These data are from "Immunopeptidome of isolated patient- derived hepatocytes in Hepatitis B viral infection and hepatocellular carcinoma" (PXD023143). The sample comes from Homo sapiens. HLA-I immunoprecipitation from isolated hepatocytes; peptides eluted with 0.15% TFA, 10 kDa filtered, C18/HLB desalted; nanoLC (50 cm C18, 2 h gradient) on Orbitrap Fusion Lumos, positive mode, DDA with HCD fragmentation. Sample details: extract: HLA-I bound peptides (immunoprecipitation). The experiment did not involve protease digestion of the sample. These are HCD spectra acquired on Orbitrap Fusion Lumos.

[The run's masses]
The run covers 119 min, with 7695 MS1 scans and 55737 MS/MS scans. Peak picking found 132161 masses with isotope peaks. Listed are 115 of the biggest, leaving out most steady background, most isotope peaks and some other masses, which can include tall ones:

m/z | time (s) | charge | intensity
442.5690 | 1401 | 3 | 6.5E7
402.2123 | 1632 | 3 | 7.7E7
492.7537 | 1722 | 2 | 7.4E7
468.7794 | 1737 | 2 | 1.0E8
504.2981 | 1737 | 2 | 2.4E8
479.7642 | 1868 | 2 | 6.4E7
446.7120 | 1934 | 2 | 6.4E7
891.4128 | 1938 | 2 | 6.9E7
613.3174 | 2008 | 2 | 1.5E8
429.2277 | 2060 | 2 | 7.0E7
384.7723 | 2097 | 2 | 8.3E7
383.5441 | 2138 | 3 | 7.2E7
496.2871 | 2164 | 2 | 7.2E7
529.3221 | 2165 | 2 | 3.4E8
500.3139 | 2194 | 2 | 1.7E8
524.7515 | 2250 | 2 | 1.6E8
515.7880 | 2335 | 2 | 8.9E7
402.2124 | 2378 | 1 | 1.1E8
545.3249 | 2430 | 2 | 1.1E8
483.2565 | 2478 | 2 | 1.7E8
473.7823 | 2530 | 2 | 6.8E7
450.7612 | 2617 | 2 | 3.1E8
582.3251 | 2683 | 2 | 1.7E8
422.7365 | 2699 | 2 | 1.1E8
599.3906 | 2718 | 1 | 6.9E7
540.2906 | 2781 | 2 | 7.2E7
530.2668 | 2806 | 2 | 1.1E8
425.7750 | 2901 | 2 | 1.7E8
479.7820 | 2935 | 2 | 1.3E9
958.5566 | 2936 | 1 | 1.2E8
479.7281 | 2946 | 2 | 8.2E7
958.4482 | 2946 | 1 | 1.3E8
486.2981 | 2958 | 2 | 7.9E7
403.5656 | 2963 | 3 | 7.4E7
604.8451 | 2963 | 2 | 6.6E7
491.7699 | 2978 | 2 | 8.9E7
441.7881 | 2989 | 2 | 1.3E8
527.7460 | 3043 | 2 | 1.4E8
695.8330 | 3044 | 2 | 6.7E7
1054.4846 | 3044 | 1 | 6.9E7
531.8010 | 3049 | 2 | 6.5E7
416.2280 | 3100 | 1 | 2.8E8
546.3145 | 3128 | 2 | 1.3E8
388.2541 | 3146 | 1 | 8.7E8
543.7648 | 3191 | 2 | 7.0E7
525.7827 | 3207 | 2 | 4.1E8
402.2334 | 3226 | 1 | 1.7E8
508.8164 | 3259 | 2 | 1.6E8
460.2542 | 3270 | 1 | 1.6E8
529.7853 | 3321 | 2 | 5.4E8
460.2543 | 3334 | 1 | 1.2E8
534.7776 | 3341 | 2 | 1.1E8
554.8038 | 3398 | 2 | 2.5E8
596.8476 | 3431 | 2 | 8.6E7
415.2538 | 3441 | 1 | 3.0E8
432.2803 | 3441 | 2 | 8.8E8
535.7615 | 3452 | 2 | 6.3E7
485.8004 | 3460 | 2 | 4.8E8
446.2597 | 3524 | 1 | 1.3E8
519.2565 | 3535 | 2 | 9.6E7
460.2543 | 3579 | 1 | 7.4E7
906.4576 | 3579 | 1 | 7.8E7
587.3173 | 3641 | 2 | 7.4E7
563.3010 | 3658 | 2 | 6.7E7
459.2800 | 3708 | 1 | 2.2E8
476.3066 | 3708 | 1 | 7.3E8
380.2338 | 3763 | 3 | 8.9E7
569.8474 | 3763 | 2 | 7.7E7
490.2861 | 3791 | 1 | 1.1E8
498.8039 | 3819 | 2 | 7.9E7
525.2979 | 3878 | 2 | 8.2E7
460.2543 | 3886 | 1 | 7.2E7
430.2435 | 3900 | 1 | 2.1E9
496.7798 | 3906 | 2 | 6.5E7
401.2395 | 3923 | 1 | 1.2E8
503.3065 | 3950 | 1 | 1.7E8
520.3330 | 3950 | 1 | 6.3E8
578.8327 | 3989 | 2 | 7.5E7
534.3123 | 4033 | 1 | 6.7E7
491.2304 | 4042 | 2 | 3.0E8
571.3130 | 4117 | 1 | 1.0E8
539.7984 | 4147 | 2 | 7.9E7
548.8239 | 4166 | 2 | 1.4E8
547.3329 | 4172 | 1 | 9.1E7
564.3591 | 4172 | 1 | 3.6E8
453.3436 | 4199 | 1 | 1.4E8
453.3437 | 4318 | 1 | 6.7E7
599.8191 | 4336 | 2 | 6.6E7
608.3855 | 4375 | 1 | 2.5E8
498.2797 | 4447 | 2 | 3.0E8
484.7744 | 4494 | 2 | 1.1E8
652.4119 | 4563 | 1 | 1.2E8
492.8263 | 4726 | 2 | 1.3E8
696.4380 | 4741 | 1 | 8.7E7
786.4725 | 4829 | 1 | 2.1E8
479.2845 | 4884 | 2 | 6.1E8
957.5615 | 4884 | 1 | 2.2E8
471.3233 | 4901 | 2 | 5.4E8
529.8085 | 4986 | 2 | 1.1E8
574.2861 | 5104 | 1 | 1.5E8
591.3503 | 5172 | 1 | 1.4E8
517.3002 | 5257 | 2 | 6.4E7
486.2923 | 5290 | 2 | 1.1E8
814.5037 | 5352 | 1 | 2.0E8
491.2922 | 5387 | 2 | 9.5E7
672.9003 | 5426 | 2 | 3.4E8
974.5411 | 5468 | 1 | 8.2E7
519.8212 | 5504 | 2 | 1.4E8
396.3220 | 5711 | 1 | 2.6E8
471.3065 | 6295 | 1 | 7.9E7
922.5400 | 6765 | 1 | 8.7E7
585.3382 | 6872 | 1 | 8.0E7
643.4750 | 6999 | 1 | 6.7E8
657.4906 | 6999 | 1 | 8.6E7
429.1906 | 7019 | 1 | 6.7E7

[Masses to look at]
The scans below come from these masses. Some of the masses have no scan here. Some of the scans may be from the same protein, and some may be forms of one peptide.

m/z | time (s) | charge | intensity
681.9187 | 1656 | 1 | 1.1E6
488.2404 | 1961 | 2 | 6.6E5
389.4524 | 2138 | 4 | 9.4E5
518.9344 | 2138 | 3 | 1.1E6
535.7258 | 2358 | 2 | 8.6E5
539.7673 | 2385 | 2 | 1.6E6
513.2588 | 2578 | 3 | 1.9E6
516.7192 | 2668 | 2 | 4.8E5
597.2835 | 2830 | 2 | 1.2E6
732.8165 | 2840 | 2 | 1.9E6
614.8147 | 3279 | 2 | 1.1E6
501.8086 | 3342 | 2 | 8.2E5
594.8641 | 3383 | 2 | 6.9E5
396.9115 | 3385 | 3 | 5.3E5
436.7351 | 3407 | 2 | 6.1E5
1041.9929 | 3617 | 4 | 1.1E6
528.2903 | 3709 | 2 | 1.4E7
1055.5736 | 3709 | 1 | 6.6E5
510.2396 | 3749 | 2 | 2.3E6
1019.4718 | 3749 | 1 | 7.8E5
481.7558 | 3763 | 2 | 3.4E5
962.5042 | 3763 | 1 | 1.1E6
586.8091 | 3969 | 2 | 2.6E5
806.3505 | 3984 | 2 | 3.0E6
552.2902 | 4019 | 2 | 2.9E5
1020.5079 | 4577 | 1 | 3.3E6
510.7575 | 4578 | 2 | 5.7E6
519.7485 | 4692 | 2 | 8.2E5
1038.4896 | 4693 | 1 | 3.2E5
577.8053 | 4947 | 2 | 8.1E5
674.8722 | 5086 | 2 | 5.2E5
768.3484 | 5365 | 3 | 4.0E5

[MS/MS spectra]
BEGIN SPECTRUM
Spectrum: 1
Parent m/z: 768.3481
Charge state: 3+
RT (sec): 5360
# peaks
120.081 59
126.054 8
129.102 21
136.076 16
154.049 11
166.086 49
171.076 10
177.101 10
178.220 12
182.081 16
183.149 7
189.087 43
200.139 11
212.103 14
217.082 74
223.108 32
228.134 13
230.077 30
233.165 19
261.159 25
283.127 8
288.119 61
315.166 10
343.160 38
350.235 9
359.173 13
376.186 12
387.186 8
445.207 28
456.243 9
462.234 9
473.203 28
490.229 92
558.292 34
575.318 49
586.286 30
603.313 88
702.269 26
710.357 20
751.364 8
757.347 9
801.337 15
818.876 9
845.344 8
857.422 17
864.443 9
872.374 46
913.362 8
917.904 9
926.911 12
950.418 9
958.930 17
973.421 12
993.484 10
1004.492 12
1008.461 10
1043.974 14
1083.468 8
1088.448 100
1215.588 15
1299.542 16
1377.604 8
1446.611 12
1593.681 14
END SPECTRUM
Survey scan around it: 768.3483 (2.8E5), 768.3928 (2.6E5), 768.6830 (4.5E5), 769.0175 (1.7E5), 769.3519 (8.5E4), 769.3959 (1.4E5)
Marked peaks:
166.086  y1 +F
223.108  y2 +G
710.357  y6
857.422  y7 +F
1004.492  y8 +F
1215.588  y10 +PN
958.930  y16²⁺
1008.461  y17²⁺ +V
1043.974  y18²⁺ +A
217.082  b2 +SE
288.119  b3 +A
387.186  b4 +V
973.421  b9
1088.448  b10 +D
1299.542  b12 +PN
1446.611  b13 +F
1593.681  b14 +F
926.911  b16²⁺ +KM
950.418  y16-NH3²⁺
917.904  b16-H2O²⁺
189.087  a2
212.103  int(PN)
359.173  int(PNF)
120.081  Imm-F
Putative IDs:
- SEAVADREDDPNFFKMVEGF 0.99

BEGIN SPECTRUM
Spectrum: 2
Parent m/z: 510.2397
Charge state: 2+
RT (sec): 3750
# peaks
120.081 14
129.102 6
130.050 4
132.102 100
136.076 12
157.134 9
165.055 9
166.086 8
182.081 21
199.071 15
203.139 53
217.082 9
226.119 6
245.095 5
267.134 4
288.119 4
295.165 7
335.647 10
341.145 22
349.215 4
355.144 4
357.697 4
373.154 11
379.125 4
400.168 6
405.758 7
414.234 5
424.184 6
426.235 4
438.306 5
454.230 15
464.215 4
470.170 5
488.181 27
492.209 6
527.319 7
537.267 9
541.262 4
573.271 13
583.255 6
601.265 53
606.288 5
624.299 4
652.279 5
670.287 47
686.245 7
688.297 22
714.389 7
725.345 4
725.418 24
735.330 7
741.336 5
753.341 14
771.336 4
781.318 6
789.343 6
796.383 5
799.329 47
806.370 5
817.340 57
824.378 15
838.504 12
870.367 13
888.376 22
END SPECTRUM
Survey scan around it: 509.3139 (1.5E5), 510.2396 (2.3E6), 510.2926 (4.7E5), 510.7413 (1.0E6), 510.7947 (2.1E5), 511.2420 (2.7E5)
Marked peaks:
132.102  y1 +L
203.139  y2 +A
245.095  b2 +M[Oxidation]P
373.154  b3 +Q
488.181  b4 +D
601.265  b5 +L
688.297  b6 +S
817.340  b7 +E
888.376  b8 +A
355.144  b3-H2O
424.184  b4-CH4SO
470.170  b4-H2O
537.267  b5-CH4SO
583.255  b5-H2O
624.299  b6-CH4SO
670.287  b6-H2O
753.341  b7-CH4SO
799.329  b7-H2O
824.378  b8-CH4SO
870.367  b8-H2O
573.271  a5
789.343  a7
199.071  int(SE-H2O)
217.082  int(SE)
226.119  int(PQ)
288.119  int(SEA)
341.145  int(PQD)
454.230  int(PQDL)
541.262  int(PQDLS)
Putative IDs:
- M[Oxidation]PQDLSEAL 0.99

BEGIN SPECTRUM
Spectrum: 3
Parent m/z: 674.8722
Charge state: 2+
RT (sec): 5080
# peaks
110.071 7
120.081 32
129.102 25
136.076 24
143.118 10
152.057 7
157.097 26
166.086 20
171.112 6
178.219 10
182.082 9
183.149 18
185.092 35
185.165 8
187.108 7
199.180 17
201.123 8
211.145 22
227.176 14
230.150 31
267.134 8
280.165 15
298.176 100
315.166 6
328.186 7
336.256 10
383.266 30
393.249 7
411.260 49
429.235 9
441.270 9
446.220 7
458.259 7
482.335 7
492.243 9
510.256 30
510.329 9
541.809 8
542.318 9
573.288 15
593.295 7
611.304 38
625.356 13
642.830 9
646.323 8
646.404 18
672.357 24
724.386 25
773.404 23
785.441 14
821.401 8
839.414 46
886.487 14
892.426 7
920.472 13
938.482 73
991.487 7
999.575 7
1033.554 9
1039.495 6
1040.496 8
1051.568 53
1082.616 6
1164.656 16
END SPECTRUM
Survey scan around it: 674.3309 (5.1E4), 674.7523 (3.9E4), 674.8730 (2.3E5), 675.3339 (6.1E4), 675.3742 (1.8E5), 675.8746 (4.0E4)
Marked peaks:
166.086  y1 +F
267.134  y2 +T
510.256  y4 +KD
611.304  y5 +T
724.386  y6 +I
839.414  y7 +D
938.482  y8 +V
1051.568  y9 +I
1164.656  y10 +I
185.092  b2 +SP
298.176  b3 +I
411.260  b4 +I
510.329  b5 +V
625.356  b6 +D
1082.616  b10
541.809  b10²⁺
492.243  y4-H2O
593.295  y5-H2O
821.401  y7-H2O
920.472  y8-H2O
1033.554  y9-H2O
280.165  b3-H2O
393.249  b4-H2O
157.097  a2
383.266  a4
482.335  a5
183.149  int(PI-CO)
199.180  int(II-CO)
211.145  int(PI)
227.176  int(II)
230.150  int(TK)
328.186  int(IVD)
429.235  int(VDIT)
441.270  int(IIVD)
458.259  int(DITK)
120.081  Imm-F
Putative IDs:
- SPIIVDITKDTF 0.99

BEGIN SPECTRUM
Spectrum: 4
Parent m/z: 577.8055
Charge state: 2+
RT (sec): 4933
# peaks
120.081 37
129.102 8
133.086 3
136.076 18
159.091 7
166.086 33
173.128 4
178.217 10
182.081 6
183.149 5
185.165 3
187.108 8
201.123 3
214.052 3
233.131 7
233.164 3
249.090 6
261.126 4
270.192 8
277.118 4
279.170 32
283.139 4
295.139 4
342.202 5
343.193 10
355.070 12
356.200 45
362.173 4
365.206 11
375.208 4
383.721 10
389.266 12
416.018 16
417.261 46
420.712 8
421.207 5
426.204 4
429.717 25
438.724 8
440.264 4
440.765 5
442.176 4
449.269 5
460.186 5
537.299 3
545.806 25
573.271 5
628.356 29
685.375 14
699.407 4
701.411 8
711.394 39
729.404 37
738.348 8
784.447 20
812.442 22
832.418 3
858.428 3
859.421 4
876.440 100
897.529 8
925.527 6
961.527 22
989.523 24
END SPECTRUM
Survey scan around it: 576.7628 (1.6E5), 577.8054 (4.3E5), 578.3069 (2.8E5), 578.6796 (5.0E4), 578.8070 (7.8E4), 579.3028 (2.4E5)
Marked peaks:
166.086  y1 +F
279.170  y2 +L
426.204  y3 +M[Oxidation]
738.348  y6 +PNT
270.192  b2 +RL
417.261  b3 +F
628.356  b5 +PN
729.404  b6 +T
365.206  b6²⁺
876.440  b7 +M[Oxidation]
438.724  b7²⁺
989.523  b8 +L
711.394  b6-H2O
356.200  b6-H2O²⁺
812.442  b7-CH4SO
858.428  b7-H2O
429.717  b7-H2O²⁺
925.527  b8-CH4SO
389.266  a3
701.411  a6
961.527  a8
545.806  parent-CH4SO²⁺
233.131  int(M[Oxidation]L-CO)
249.090  int(TM[Oxidation])
261.126  int(M[Oxidation]L)
362.173  int(TM[Oxidation]L)
460.186  int(PNTM[Oxidation])
573.271  int(PNTM[Oxidation]L)
120.081  Imm-F
Putative IDs:
- RLFPNTM[Oxidation]LF 0.99

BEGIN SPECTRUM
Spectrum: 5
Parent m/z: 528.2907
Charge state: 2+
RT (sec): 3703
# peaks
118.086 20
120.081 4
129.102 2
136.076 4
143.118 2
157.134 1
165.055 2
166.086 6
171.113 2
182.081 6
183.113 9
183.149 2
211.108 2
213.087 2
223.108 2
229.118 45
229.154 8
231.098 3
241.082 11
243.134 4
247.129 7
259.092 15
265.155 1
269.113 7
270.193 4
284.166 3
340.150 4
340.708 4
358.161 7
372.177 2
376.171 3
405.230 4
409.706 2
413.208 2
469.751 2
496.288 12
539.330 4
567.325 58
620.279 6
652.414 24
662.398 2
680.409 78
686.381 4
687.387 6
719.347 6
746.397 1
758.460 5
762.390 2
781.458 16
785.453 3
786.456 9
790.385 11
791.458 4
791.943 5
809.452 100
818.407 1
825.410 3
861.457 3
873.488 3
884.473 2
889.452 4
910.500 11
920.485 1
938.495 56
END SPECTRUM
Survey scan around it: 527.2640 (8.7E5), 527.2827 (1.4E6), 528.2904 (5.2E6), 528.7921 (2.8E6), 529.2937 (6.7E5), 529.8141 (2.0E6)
Marked peaks:
118.086  y1 +V
247.129  y2 +E
376.171  y3 +E
270.193  b2 +RL
496.288  b4 +PE
567.325  b5 +A
284.166  b5²⁺
680.409  b6 +I
340.708  b6²⁺
809.452  b7 +E
405.230  b7²⁺
938.495  b8 +E
469.751  b8²⁺
229.118  y2-H2O
358.161  y3-H2O
662.398  b6-H2O
920.485  b8-H2O
539.330  a5
652.414  a6
781.458  a7
910.500  a8
231.098  int(EE-CO)
241.082  int(EE-H2O)
243.134  int(IE)
259.092  int(EE)
372.177  int(IEE)
Putative IDs:
- RLPEAIEEV 0.99

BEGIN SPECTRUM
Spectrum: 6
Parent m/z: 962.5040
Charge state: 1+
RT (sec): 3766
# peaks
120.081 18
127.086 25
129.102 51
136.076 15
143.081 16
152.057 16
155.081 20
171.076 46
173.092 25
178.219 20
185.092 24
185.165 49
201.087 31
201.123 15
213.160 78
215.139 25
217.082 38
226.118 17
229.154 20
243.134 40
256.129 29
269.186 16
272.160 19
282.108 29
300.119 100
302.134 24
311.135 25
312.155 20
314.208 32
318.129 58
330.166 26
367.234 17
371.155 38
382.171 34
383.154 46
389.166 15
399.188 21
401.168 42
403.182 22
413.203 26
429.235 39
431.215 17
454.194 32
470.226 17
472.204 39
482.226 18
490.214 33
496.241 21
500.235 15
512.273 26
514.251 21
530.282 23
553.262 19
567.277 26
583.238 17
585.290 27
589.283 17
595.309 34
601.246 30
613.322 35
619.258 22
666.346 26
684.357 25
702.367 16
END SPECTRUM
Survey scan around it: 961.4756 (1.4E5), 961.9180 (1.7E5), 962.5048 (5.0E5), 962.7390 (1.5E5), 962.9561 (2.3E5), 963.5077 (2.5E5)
Marked peaks:
213.160  b2 +VL
314.208  b3 +T
429.235  b4 +D
530.282  b5 +T
702.367  b7 +TA
243.134  y2-H2O
512.273  b5-H2O
613.322  b6-H2O
684.357  b7-H2O
185.165  a2
Putative IDs:
- VLTDTTAEL 0.98

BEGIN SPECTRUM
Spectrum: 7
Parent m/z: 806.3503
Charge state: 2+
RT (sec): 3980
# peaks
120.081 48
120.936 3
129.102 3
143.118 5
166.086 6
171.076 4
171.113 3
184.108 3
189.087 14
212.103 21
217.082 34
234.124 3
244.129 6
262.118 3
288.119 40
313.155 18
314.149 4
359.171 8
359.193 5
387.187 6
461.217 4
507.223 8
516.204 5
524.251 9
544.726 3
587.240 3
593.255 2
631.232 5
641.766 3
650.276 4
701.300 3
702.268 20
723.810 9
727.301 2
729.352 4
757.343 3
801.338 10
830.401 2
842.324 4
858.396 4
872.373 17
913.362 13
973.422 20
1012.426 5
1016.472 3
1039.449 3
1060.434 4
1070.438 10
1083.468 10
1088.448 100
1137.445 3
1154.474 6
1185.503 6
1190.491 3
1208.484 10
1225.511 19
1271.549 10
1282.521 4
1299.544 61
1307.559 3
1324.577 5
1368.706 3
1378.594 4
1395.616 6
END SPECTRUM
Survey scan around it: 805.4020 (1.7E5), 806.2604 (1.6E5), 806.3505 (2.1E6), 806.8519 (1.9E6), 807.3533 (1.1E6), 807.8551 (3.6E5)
Against scan 1, the neutral mass is about 691.34 Da lighter. Shared peaks include scan 1's b2, b3, b4, b9, b10, b12 and y1. Shifted by that mass: scan 1's y8 to 313.155 (y2 here), y10 to 524.251 (y4 here).
Marked peaks:
166.086  y1 +F
313.155  y2 +F
524.251  y4 +PN
1039.449  y8
1154.474  y9 +D
1225.511  y10 +A
1324.577  y11 +V
1395.616  y12 +A
217.082  b2 +SE
288.119  b3 +A
387.187  b4 +V
729.352  b7 +ADR
858.396  b8 +E
973.422  b9 +D
1088.448  b10 +D
544.726  b10²⁺
1185.503  b11 +P
593.255  b11²⁺
1299.544  b12 +N
650.276  b12²⁺
723.810  b13²⁺ +F
507.223  y4-NH3
1137.445  y9-NH3
1208.484  y10-NH3
1307.559  y11-NH3
1378.594  y12-NH3
1070.438  b10-H2O
1282.521  b12-NH3
641.766  b12-NH3²⁺
189.087  a2
359.193  a4
830.401  a8
1271.549  a12
143.118  int(AV-CO)
171.113  int(AV)
184.108  int(PN-CO)
212.103  int(PN)
234.124  int(NF-CO)
262.118  int(NF)
359.171  int(PNF)
516.204  int(DRED)
120.081  Imm-F
Putative IDs:
- SEAVADREDDPNFF 0.99

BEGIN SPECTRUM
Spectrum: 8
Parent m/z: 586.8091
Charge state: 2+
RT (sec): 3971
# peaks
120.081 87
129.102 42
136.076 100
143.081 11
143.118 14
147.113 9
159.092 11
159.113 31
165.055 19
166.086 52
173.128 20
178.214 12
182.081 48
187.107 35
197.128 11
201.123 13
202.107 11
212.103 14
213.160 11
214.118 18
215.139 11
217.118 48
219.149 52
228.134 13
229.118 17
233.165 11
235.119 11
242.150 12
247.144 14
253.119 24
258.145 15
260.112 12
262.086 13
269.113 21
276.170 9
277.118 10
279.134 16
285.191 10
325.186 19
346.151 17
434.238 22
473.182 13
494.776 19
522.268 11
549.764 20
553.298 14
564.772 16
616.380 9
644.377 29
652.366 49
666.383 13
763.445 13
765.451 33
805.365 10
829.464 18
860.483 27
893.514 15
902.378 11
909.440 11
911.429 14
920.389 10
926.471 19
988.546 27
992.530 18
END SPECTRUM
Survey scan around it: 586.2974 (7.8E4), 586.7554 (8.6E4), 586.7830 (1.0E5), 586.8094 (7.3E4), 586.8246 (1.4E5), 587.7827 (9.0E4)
Marked peaks:
182.081  y1 +Y
926.471  y7
247.144  b2 +FV
763.445  b6
909.440  y7-NH3
860.483  b7-NH3
219.149  a2
120.081  Imm-F
136.076  Imm-Y
Putative IDs:
- FVFKQINNY 0.85
- none of these 0.15

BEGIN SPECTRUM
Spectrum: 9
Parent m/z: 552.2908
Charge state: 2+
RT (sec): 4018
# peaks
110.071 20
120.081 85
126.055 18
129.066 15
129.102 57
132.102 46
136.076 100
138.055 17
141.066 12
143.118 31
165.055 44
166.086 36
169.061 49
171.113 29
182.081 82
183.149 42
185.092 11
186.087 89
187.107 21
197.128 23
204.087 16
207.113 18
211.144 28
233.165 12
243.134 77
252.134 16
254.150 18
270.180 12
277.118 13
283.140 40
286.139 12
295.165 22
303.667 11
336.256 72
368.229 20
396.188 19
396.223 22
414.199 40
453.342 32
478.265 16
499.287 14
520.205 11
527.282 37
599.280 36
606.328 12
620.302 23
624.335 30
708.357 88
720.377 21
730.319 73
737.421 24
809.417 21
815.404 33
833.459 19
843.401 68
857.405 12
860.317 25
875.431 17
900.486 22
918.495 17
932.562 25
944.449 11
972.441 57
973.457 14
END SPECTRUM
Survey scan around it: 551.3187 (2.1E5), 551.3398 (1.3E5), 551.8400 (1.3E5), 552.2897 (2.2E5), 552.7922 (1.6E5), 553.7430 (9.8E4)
Marked peaks:
182.081  y1 +Y
295.165  y2 +L
708.357  y6
918.495  y8 +PL
186.087  b2 +GQ
283.140  b3 +P
396.223  b4 +L
809.417  b8
900.486  y8-H2O
169.061  b2-NH3
368.229  a4
286.139  int(PST)
414.199  int(PSTQ)
527.282  int(PSTQL)
624.335  int(PLPSTQ)
136.076  Imm-Y
Putative IDs:
- GQPLPSTQLY 0.85
- none of these 0.15

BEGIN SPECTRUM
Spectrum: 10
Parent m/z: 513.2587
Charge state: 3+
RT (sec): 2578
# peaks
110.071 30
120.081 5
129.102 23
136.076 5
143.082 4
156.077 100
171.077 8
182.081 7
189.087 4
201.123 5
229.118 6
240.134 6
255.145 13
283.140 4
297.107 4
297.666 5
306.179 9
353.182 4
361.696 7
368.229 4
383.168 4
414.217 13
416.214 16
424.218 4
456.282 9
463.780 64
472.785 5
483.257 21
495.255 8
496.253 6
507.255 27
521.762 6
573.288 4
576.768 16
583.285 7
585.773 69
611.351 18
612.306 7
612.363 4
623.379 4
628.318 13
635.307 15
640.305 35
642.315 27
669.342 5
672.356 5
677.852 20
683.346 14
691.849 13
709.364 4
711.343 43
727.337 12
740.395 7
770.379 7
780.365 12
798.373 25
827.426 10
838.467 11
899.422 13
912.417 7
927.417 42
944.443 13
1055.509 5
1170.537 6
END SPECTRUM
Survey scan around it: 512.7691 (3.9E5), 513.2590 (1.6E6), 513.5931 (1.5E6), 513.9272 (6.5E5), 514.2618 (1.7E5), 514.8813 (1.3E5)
Marked peaks:
156.077  y1 +H
255.145  y2 +V
368.229  y3 +I
483.257  y4 +D
611.351  y5 +K
306.179  y5²⁺
740.395  y6 +E
827.426  y7 +S
414.217  y7²⁺
521.762  y10²⁺ +SGA
383.168  b3 +[Gln->pyro-Glu]-QDR
496.253  b4 +I
583.285  b5 +S
640.305  b6 +G
711.343  b7 +A
798.373  b8 +S
927.417  b9 +E
1055.509  b10 +K
1170.537  b11 +D
585.773  b11²⁺
642.315  b12²⁺ +I
691.849  b13²⁺ +V
297.666  y5-NH3²⁺
361.696  y6-H2O²⁺
283.140  b5-H2O²⁺
780.365  b8-H2O
576.768  b11-H2O²⁺
612.306  a6
683.346  a7
770.379  a8
899.422  a9
507.255  parent-H2O³⁺
201.123  int(IS)
229.118  int(DI)
416.214  int(ASEK)
456.282  int(KDIV)
110.071  Imm-H
Putative IDs:
- [Gln->pyro-Glu]-QDRISGASEKDIVH 0.99

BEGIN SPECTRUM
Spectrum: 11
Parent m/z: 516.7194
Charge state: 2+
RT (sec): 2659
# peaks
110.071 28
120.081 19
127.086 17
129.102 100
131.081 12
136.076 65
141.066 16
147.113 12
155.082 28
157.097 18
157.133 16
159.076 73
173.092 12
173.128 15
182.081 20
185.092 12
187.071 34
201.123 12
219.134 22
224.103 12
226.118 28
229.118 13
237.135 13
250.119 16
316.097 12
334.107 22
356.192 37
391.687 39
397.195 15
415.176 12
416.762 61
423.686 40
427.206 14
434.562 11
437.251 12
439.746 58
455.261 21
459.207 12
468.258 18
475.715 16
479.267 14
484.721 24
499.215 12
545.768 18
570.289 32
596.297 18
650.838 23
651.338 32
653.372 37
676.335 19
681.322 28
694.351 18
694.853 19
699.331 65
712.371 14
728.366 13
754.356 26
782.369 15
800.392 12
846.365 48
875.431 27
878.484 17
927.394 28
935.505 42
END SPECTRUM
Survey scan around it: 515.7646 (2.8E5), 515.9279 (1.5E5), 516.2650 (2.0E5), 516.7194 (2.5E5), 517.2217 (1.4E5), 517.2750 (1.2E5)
Marked peaks:
219.134  y2 +SL
356.192  y3 +H
455.261  y4 +V
570.289  y5 +D
699.331  y6 +E
846.365  y7 +M[Oxidation]
423.686  y7²⁺
459.207  y8²⁺ +A
187.071  b2 +DA
334.107  b3 +M[Oxidation]
201.123  y2-H2O
437.251  y4-H2O
681.322  y6-H2O
782.369  y7-CH4SO
391.687  y7-CH4SO²⁺
427.206  y8-CH4SO²⁺
316.097  b3-H2O
159.076  a2
484.721  parent-CH4SO²⁺
110.071  Imm-H
Putative IDs:
- DAM[Oxidation]EDVHSL 0.99

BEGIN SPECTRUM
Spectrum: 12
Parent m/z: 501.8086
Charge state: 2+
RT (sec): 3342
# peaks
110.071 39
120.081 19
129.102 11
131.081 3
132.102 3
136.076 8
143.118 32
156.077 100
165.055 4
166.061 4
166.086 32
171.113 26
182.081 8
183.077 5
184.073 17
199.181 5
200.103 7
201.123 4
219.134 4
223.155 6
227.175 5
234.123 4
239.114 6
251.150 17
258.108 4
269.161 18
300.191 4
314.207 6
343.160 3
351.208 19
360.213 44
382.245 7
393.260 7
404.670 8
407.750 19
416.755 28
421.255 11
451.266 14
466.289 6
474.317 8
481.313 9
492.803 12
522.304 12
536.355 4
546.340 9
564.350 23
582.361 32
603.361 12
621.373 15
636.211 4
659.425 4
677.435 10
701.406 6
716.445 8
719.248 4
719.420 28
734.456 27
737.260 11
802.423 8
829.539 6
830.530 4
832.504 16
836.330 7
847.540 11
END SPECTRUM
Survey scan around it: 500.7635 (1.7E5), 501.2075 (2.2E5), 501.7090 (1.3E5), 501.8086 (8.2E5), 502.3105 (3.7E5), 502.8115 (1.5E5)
Marked peaks:
156.077  y1 +H
269.161  y2 +L
382.245  y3 +L
481.313  y4 +V
582.361  y5 +T
719.420  y6 +H
360.213  y6²⁺
832.504  y7 +L
416.755  y7²⁺
466.289  y8²⁺ +V
171.113  b2 +AV
421.255  b4 +LH
522.304  b5 +T
621.373  b6 +V
734.456  b7 +L
847.540  b8 +L
251.150  y2-H2O
564.350  y5-H2O
701.406  y6-H2O
351.208  y6-H2O²⁺
407.750  y7-H2O²⁺
603.361  b6-H2O
716.445  b7-H2O
143.118  a2
393.260  a4
492.803  parent-H2O²⁺
199.181  int(LL-CO)
201.123  int(TV)
227.175  int(LL)
239.114  int(HT)
314.207  int(TVL)
451.266  int(VLHT)
110.071  Imm-H
Putative IDs:
- AVLHTVLLH 0.99

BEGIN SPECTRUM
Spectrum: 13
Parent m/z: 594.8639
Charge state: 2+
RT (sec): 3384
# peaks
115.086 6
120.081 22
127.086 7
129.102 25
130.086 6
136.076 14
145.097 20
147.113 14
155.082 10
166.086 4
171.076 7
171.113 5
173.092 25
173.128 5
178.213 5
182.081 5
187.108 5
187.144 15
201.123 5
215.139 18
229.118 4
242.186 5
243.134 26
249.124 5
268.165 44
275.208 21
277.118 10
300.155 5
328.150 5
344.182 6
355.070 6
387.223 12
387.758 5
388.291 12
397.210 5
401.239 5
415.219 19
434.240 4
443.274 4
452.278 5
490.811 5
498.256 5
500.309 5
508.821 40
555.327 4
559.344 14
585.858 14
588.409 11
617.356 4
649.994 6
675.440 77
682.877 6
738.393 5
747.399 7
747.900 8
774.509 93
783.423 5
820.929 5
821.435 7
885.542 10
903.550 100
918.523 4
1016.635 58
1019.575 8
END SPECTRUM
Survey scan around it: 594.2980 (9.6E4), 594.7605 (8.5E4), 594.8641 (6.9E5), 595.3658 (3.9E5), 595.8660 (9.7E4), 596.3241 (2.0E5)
Marked peaks:
147.113  y1 +K
275.208  y2 +K
388.291  y3 +I
588.409  y5 +SI
675.440  y6 +S
774.509  y7 +V
387.758  y7²⁺
903.550  y8 +E
452.278  y8²⁺
1016.635  y9 +L
508.821  y9²⁺
559.344  y10²⁺ +T
173.092  b2 +AT
415.219  b4 +LE
129.102  y1-H2O
130.086  y1-NH3
885.542  y8-H2O
443.274  y8-H2O²⁺
500.309  y9-NH3²⁺
155.082  b2-H2O
268.165  b3-H2O
397.210  b4-H2O
783.423  b8-H2O
145.097  a2
387.223  a4
585.858  parent-H2O²⁺
173.128  int(SI-CO)
187.108  int(VS)
187.144  int(TL-CO)
201.123  int(SI)
215.139  int(TL)
229.118  int(EV)
242.186  int(IK)
243.134  int(LE)
344.182  int(TLE)
401.239  int(SSII)
Putative IDs:
- ATLEVSSIIKK 0.99

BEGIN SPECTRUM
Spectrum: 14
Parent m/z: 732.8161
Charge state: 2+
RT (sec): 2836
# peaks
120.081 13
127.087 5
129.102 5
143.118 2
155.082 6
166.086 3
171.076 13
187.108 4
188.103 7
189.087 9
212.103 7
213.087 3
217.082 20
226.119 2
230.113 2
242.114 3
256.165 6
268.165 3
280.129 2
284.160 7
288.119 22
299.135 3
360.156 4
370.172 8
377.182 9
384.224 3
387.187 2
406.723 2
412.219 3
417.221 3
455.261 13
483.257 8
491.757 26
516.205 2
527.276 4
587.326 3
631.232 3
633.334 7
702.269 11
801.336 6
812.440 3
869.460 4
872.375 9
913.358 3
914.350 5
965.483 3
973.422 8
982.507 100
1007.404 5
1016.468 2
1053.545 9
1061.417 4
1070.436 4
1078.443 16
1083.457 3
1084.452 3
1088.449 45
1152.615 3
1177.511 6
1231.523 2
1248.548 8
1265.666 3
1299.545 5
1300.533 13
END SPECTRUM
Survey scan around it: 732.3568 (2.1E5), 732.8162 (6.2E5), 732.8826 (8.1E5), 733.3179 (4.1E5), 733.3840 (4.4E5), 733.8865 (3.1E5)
Against scan 7, the neutral mass is about 147.07 Da lighter. Recurring here: that scan's b2, b3, b4, b9, b10, b12 and y1. Moved by the same mass: that scan's y4 to 377.182 (y3 here), y9 to 1007.404 (y8 here), y10 to 1078.443 (y9 here), y11 to 1177.511 (y10 here), y12 to 1248.548 (y11 here).
Marked peaks:
166.086  y1 +F
280.129  y2 +N
377.182  y3 +P
1007.404  y8
1078.443  y9 +A
1177.511  y10 +V
1248.548  y11 +A
217.082  b2 +SE
288.119  b3 +A
387.187  b4 +V
973.422  b9
1088.449  b10 +D
1299.545  b12 +PN
360.156  y3-NH3
1061.417  y9-NH3
1231.523  y11-NH3
1070.436  b10-H2O
189.087  a2
516.205  int(DRED)
120.081  Imm-F
Putative IDs:
- SEAVADREDDPNF 0.99

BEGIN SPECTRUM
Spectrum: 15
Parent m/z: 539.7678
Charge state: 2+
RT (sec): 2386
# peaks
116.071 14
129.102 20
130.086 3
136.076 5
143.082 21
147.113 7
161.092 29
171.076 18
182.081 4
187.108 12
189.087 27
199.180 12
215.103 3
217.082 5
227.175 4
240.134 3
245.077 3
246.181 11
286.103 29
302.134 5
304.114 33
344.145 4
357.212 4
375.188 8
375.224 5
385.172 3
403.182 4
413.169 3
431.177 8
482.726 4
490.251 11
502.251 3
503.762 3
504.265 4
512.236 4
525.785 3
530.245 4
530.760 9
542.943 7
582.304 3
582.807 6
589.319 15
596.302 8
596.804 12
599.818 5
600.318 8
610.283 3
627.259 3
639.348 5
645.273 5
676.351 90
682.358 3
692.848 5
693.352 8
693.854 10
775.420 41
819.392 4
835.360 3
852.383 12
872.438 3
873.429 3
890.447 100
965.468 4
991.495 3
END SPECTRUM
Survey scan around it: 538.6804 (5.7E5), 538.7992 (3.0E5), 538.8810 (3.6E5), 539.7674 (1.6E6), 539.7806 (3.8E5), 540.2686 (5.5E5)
Marked peaks:
147.113  y1 +K
246.181  y2 +V
375.224  y3 +E
490.251  y4 +D
589.319  y5 +V
676.351  y6 +S
775.420  y7 +V
890.447  y8 +D
991.495  y9 +T
189.087  b2 +ST
304.114  b3 +D
403.182  b4 +V
129.102  y1-H2O
130.086  y1-NH3
357.212  y3-H2O
872.438  y8-H2O
171.076  b2-H2O
286.103  b3-H2O
385.172  b4-H2O
161.092  a2
375.188  a4
530.760  parent-H2O²⁺
187.108  int(VS)
215.103  int(DV)
217.082  int(TD)
245.077  int(DE)
302.134  int(DVS)
344.145  int(VDE)
431.177  int(SVDE)
Putative IDs:
- STDVSVDEVK 0.99

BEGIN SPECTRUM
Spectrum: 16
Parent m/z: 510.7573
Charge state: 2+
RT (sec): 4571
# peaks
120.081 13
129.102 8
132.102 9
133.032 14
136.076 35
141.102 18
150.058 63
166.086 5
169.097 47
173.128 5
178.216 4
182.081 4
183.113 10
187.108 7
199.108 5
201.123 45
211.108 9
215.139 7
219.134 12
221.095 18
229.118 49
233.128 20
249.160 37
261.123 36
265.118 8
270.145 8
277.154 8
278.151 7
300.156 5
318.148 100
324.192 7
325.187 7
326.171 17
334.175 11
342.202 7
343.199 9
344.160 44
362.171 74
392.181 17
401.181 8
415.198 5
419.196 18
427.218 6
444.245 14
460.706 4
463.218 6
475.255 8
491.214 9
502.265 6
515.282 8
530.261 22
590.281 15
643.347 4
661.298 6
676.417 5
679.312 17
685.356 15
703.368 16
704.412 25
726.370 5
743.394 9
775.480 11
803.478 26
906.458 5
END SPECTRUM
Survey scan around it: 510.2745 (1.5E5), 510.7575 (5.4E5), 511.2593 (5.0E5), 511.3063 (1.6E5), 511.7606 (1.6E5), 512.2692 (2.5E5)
Marked peaks:
150.058  y1 +M
221.095  y2 +A
318.148  y3 +P
419.196  y4 +T
679.312  y6 +PY
229.118  b2 +EV
342.202  b3 +I
703.368  b6 +PYT
401.181  y4-H2O
661.298  y6-H2O
211.108  b2-H2O
324.192  b3-H2O
685.356  b6-H2O
201.123  a2
270.145  int(TPA)
344.160  int(PYT-H2O)
362.171  int(PYT)
475.255  int(IPYT)
530.261  int(PYTPA)
136.076  Imm-Y
Putative IDs:
- EVIPYTPAM 0.99

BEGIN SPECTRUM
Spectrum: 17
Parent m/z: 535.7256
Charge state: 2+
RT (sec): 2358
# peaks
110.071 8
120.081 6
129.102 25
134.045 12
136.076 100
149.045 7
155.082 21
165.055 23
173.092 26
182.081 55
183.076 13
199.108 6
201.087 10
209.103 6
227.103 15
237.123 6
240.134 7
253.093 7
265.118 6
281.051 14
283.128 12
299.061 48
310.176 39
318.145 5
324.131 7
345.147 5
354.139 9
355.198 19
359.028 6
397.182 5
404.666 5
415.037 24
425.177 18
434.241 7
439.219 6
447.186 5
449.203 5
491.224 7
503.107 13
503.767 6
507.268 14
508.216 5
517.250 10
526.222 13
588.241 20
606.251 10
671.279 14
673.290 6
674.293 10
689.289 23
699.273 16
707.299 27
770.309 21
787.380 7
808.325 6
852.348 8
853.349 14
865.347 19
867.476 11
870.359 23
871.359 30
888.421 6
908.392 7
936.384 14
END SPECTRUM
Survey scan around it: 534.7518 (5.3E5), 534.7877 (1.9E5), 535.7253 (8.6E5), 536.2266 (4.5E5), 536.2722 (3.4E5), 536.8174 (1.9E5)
Marked peaks:
182.081  y1 +Y
283.128  y2 +T
491.224  y4 +HA
606.251  y5 +D
707.299  y6 +T
870.359  y7 +Y
201.087  b2 +EA
265.118  y2-H2O
588.241  y5-H2O
689.289  y6-H2O
345.147  y6-H2O²⁺
852.348  y7-H2O
183.076  b2-H2O
447.186  b4-H2O
699.273  b6-H2O
770.309  b7-H2O
871.359  b8-H2O
173.092  a2
209.103  int(HA)
253.093  int(DH)
324.131  int(DHA)
354.139  int(TDH)
425.177  int(TDHA)
110.071  Imm-H
136.076  Imm-Y
Putative IDs:
- EAYTDHATY 0.99

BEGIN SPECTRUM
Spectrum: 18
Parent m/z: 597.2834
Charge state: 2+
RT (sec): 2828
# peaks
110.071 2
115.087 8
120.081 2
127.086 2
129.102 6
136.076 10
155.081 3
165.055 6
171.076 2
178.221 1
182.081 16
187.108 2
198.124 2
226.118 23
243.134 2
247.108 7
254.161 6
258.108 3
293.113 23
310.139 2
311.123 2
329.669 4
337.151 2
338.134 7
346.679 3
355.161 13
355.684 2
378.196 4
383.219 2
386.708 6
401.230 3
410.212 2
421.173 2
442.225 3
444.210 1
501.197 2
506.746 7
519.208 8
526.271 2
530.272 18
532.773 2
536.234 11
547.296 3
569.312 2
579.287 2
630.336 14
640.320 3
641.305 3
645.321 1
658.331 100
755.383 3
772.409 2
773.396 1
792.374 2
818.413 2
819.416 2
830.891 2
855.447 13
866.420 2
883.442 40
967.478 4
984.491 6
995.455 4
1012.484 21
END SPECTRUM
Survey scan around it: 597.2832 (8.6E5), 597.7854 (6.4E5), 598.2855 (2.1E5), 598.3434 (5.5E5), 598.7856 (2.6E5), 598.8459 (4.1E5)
Marked peaks:
182.081  y1 +Y
311.123  y2 +E
536.234  y4 +PQ
254.161  b2 +RP
401.230  b3 +F
530.272  b4 +E
658.331  b5 +Q
329.669  b5²⁺
755.383  b6 +P
378.196  b6²⁺
883.442  b7 +Q
442.225  b7²⁺
1012.484  b8 +E
506.746  b8²⁺
293.113  y2-H2O
421.173  y3-H2O
519.208  y4-NH3
383.219  b3-H2O
640.320  b5-H2O
641.305  b5-NH3
866.420  b7-NH3
995.455  b8-NH3
630.336  a5
855.447  a7
984.491  a8
198.124  int(QP-CO)
226.118  int(QP)
258.108  int(EQ)
337.151  int(EQP-H2O)
355.161  int(EQP)
120.081  Imm-F
136.076  Imm-Y
Putative IDs:
- RPFEQPQEY 0.99

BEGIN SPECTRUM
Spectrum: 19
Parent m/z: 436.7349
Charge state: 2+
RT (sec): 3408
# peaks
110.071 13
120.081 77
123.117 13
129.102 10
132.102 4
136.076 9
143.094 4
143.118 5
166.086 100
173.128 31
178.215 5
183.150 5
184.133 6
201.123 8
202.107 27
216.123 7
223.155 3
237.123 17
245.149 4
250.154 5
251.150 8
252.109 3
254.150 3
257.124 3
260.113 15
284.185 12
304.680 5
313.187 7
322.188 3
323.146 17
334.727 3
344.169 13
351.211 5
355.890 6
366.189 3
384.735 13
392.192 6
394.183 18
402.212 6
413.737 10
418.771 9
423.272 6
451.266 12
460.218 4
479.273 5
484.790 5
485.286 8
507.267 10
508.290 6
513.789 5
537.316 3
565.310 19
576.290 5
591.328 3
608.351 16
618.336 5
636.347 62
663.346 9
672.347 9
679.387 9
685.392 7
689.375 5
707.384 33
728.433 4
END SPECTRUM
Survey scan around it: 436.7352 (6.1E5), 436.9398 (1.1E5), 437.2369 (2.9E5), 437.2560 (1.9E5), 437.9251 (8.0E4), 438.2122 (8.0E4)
Marked peaks:
166.086  y1 +F
237.123  y2 +A
672.347  y7
201.123  b2 +SI
451.266  b4 +IH
508.290  b5 +G
565.310  b6 +G
636.347  b7 +A
707.384  b8 +A
618.336  b7-H2O
689.375  b8-H2O
173.128  a2
423.272  a4
537.316  a6
608.351  a7
679.387  a8
223.155  int(IH-CO)
251.150  int(IH)
252.109  int(HGG)
257.124  int(GGAA)
323.146  int(HGGA)
110.071  Imm-H
120.081  Imm-F
Putative IDs:
- SIIHGGAAF 0.99

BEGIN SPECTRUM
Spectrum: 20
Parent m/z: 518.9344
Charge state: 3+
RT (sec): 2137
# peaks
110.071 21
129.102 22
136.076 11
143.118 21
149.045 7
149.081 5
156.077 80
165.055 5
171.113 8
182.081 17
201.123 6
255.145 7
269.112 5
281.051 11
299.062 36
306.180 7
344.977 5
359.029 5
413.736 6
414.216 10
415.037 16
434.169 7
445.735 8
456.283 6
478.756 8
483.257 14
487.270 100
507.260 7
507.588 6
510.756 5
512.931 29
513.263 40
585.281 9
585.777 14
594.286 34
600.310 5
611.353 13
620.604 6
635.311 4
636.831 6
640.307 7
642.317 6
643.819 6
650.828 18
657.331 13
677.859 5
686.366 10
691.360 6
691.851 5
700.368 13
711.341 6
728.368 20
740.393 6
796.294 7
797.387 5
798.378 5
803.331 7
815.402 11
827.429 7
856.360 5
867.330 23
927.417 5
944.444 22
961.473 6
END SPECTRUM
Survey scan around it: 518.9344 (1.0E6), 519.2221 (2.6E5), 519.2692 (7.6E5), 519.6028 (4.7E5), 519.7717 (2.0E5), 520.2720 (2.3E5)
Relative to scan 10, the neutral mass is about 17.03 Da heavier. Recurring here: scan 10's y1, y2, y4, y5, y5²⁺, y6, y7 and y7²⁺. Moved by the same mass: scan 10's b5 to 600.310, b6 to 657.331, b7 to 728.368, b8 to 815.402, b9 to 944.444.
Marked peaks:
156.077  y1 +H
255.145  y2 +V
483.257  y4 +DI
611.353  y5 +K
306.180  y5²⁺
740.393  y6 +E
827.429  y7 +S
414.216  y7²⁺
600.310  b5
657.331  b6 +G
728.368  b7 +A
815.402  b8 +S
944.444  b9 +E
594.286  b11²⁺ +KD
650.828  b12²⁺ +I
700.368  b13²⁺ +V
640.307  b6-NH3
711.341  b7-NH3
797.387  b8-H2O
798.378  b8-NH3
927.417  b9-NH3
585.281  b11-H2O²⁺
585.777  b11-NH3²⁺
642.317  b12-NH3²⁺
691.360  b13-H2O²⁺
691.851  b13-NH3²⁺
512.931  parent-H2O³⁺
513.263  parent-NH3³⁺
201.123  int(IS)
456.283  int(KDIV)
110.071  Imm-H
Putative IDs:
- QDRISGASEKDIVH 0.99

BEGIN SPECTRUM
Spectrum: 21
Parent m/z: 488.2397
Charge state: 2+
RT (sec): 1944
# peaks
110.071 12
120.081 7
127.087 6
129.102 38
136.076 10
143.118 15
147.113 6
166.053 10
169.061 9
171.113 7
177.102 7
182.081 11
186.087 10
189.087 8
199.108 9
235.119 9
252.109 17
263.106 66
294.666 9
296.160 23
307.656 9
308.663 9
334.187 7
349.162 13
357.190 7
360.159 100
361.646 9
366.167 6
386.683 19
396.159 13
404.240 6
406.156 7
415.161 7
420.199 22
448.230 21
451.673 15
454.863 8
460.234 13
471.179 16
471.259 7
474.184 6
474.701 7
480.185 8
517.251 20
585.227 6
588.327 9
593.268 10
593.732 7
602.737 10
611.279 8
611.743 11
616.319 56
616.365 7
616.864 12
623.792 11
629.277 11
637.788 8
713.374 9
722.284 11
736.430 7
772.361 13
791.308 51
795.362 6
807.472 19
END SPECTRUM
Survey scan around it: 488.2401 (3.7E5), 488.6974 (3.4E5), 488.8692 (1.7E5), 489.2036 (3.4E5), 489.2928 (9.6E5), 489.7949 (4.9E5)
Marked peaks:
166.053  y1 +M[Oxidation]
263.106  y2 +P
360.159  y3 +P
334.187  b3 +VPH
448.230  b4 +N
616.319  b6 +PA
308.663  b6²⁺
713.374  b7 +P
357.190  b7²⁺
199.108  y2-CH4SO
296.160  y3-CH4SO
588.327  a6
349.162  int(PHN)
420.199  int(HNPA)
517.251  int(PHNPA)
110.071  Imm-H
Putative IDs:
- VPHNPAPPM[Oxidation] 0.99

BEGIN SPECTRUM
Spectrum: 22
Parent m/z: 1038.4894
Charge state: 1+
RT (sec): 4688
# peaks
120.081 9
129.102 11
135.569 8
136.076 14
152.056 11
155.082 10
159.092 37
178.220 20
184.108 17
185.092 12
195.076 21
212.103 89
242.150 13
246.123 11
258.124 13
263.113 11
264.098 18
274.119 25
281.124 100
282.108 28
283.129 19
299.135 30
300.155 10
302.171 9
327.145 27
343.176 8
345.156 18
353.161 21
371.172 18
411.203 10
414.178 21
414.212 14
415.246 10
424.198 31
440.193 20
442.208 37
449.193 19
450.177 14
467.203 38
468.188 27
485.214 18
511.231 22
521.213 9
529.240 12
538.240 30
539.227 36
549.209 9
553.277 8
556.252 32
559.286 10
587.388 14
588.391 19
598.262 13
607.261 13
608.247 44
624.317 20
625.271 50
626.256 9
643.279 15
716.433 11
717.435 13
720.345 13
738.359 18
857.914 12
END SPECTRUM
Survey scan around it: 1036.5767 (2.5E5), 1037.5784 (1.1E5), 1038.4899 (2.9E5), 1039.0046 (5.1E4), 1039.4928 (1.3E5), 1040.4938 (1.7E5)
Marked peaks:
283.129  y2 +TY
212.103  b2 +NP
299.135  b3 +S
485.214  b4 +W
556.252  b5 +A
643.279  b6 +S
467.203  b4-H2O
468.188  b4-NH3
538.240  b5-H2O
539.227  b5-NH3
625.271  b6-H2O
626.256  b6-NH3
738.359  b7-H2O
184.108  a2
302.171  int(SIT)
327.145  int(SWA-H2O)
345.156  int(SWA)
353.161  int(PSW-H2O)
371.172  int(PSW)
442.208  int(PSWA)
529.240  int(PSWAS)
136.076  Imm-Y
159.092  Imm-W
Putative IDs:
- NPSWASITY 0.99

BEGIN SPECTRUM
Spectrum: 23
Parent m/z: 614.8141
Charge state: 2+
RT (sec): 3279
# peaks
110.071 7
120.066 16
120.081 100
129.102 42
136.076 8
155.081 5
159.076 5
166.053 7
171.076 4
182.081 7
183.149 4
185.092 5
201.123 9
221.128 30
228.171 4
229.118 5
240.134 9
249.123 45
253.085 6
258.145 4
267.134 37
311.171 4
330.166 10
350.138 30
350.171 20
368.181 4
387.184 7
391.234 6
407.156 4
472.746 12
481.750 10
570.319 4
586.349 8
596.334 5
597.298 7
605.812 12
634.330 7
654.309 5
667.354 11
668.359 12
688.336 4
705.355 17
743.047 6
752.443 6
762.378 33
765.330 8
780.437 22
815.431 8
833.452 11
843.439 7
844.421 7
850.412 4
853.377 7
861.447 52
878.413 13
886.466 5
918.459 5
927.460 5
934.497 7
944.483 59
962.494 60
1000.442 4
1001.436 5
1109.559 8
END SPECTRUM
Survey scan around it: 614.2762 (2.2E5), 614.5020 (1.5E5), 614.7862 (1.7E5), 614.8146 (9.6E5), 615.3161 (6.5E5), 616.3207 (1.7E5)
Marked peaks:
120.066  y1 +T
267.134  y2 +F
368.181  y3 +T
228.171  b2 +KV
391.234  b3 +Y
705.355  b6 +NEA
762.378  b7 +G
861.447  b8 +V
962.494  b9 +T
481.750  b9²⁺
1109.559  b10 +F
249.123  y2-H2O
350.171  y3-H2O
843.439  b8-H2O
844.421  b8-NH3
944.483  b9-H2O
472.746  b9-H2O²⁺
833.452  a8
934.497  a9
605.812  parent-H2O²⁺
201.123  int(VT)
240.134  int(GVT-H2O)
258.145  int(GVT)
407.156  int(YNE)
120.081  Imm-F
136.076  Imm-Y
Putative IDs:
- KVYNEAGVTFT 0.99

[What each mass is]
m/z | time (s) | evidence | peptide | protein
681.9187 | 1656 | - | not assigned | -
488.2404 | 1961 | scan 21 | VPHNPAPPM[Oxidation] | IFITM2
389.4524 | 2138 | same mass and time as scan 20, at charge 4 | QDRISGASEKDIVH | GLUD1
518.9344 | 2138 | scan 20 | QDRISGASEKDIVH | GLUD1
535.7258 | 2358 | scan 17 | EAYTDHATY | PLXNB2
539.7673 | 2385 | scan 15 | STDVSVDEVK | GLUD1 (or a close relative)
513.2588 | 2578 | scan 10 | [Gln->pyro-Glu]-QDRISGASEKDIVH | GLUD1
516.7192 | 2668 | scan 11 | DAM[Oxidation]EDVHSL | C2CD5
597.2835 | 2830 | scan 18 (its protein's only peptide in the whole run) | RPFEQPQEY | IFT57 (rests on one peptide)
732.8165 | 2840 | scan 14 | SEAVADREDDPNF | GLUD1
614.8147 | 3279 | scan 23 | KVYNEAGVTFT | GLUD1
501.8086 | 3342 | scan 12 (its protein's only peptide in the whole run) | AVLHTVLLH | ATG101 (rests on one peptide)
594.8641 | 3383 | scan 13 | ATLEVSSIIKK | ARFGAP3
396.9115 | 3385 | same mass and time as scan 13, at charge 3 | ATLEVSSIIKK | ARFGAP3
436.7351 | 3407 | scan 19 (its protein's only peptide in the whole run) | SIIHGGAAF | PARD3B (rests on one peptide)
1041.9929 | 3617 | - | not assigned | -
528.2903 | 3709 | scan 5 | RLPEAIEEV | GRHPR
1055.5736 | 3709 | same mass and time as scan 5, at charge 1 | RLPEAIEEV | GRHPR
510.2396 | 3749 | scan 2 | M[Oxidation]PQDLSEAL | HMOX1
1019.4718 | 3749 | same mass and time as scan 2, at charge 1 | M[Oxidation]PQDLSEAL | HMOX1
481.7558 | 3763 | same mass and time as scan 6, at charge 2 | VLTDTTAEL | GRHPR
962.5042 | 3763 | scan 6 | VLTDTTAEL | GRHPR
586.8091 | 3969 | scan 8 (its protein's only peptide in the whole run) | FVFKQINNY | DOCK9 (rests on one peptide)
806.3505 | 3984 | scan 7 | SEAVADREDDPNFF | GLUD1
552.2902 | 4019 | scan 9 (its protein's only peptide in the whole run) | GQPLPSTQLY | ZBTB20 (rests on one peptide)
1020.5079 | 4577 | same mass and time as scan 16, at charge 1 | EVIPYTPAM | HMOX1
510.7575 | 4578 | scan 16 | EVIPYTPAM | HMOX1
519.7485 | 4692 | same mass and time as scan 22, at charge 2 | NPSWASITY | ARFGAP3 (or a close relative)
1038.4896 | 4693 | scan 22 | NPSWASITY | ARFGAP3 (or a close relative)
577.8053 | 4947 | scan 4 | RLFPNTM[Oxidation]LF | GBA1
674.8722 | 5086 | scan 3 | SPIIVDITKDTF | GBA1
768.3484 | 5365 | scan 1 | SEAVADREDDPNFFKMVEGF | GLUD1

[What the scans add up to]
- Scans 1, 7, 10, 14, 15, 20 and 23: 6 peptides of Glutamate dehydrogenase 1, mitochondrial (GLUD1, P00367). These scans cover residues 54-73, 153-162, 494-507 and 548-558 of its 558 residues. 1 of the peptides could also come from a close relative.
- Scans 2 and 16: 2 peptides of Heme oxygenase 1 (HMOX1, P09601). These scans cover residues 9-17 and 103-111 of its 288 residues.
- Scans 3 and 4: 2 peptides of Lysosomal acid glucosylceramidase (GBA1, P04062). These scans cover residues 368-376 and 439-450 of its 536 residues.
- Scans 5 and 6: 2 peptides of Glyoxylate reductase/hydroxypyruvate reductase (GRHPR, Q9UBQ7). These scans cover residues 106-114 and 125-133 of its 328 residues.
- Scans 13 and 22: 2 peptides of ADP-ribosylation factor GTPase-activating protein 3 (ARFGAP3, Q9NP61). These scans cover residues 32-40 and 206-216 of its 516 residues. 1 of the peptides could also come from a close relative.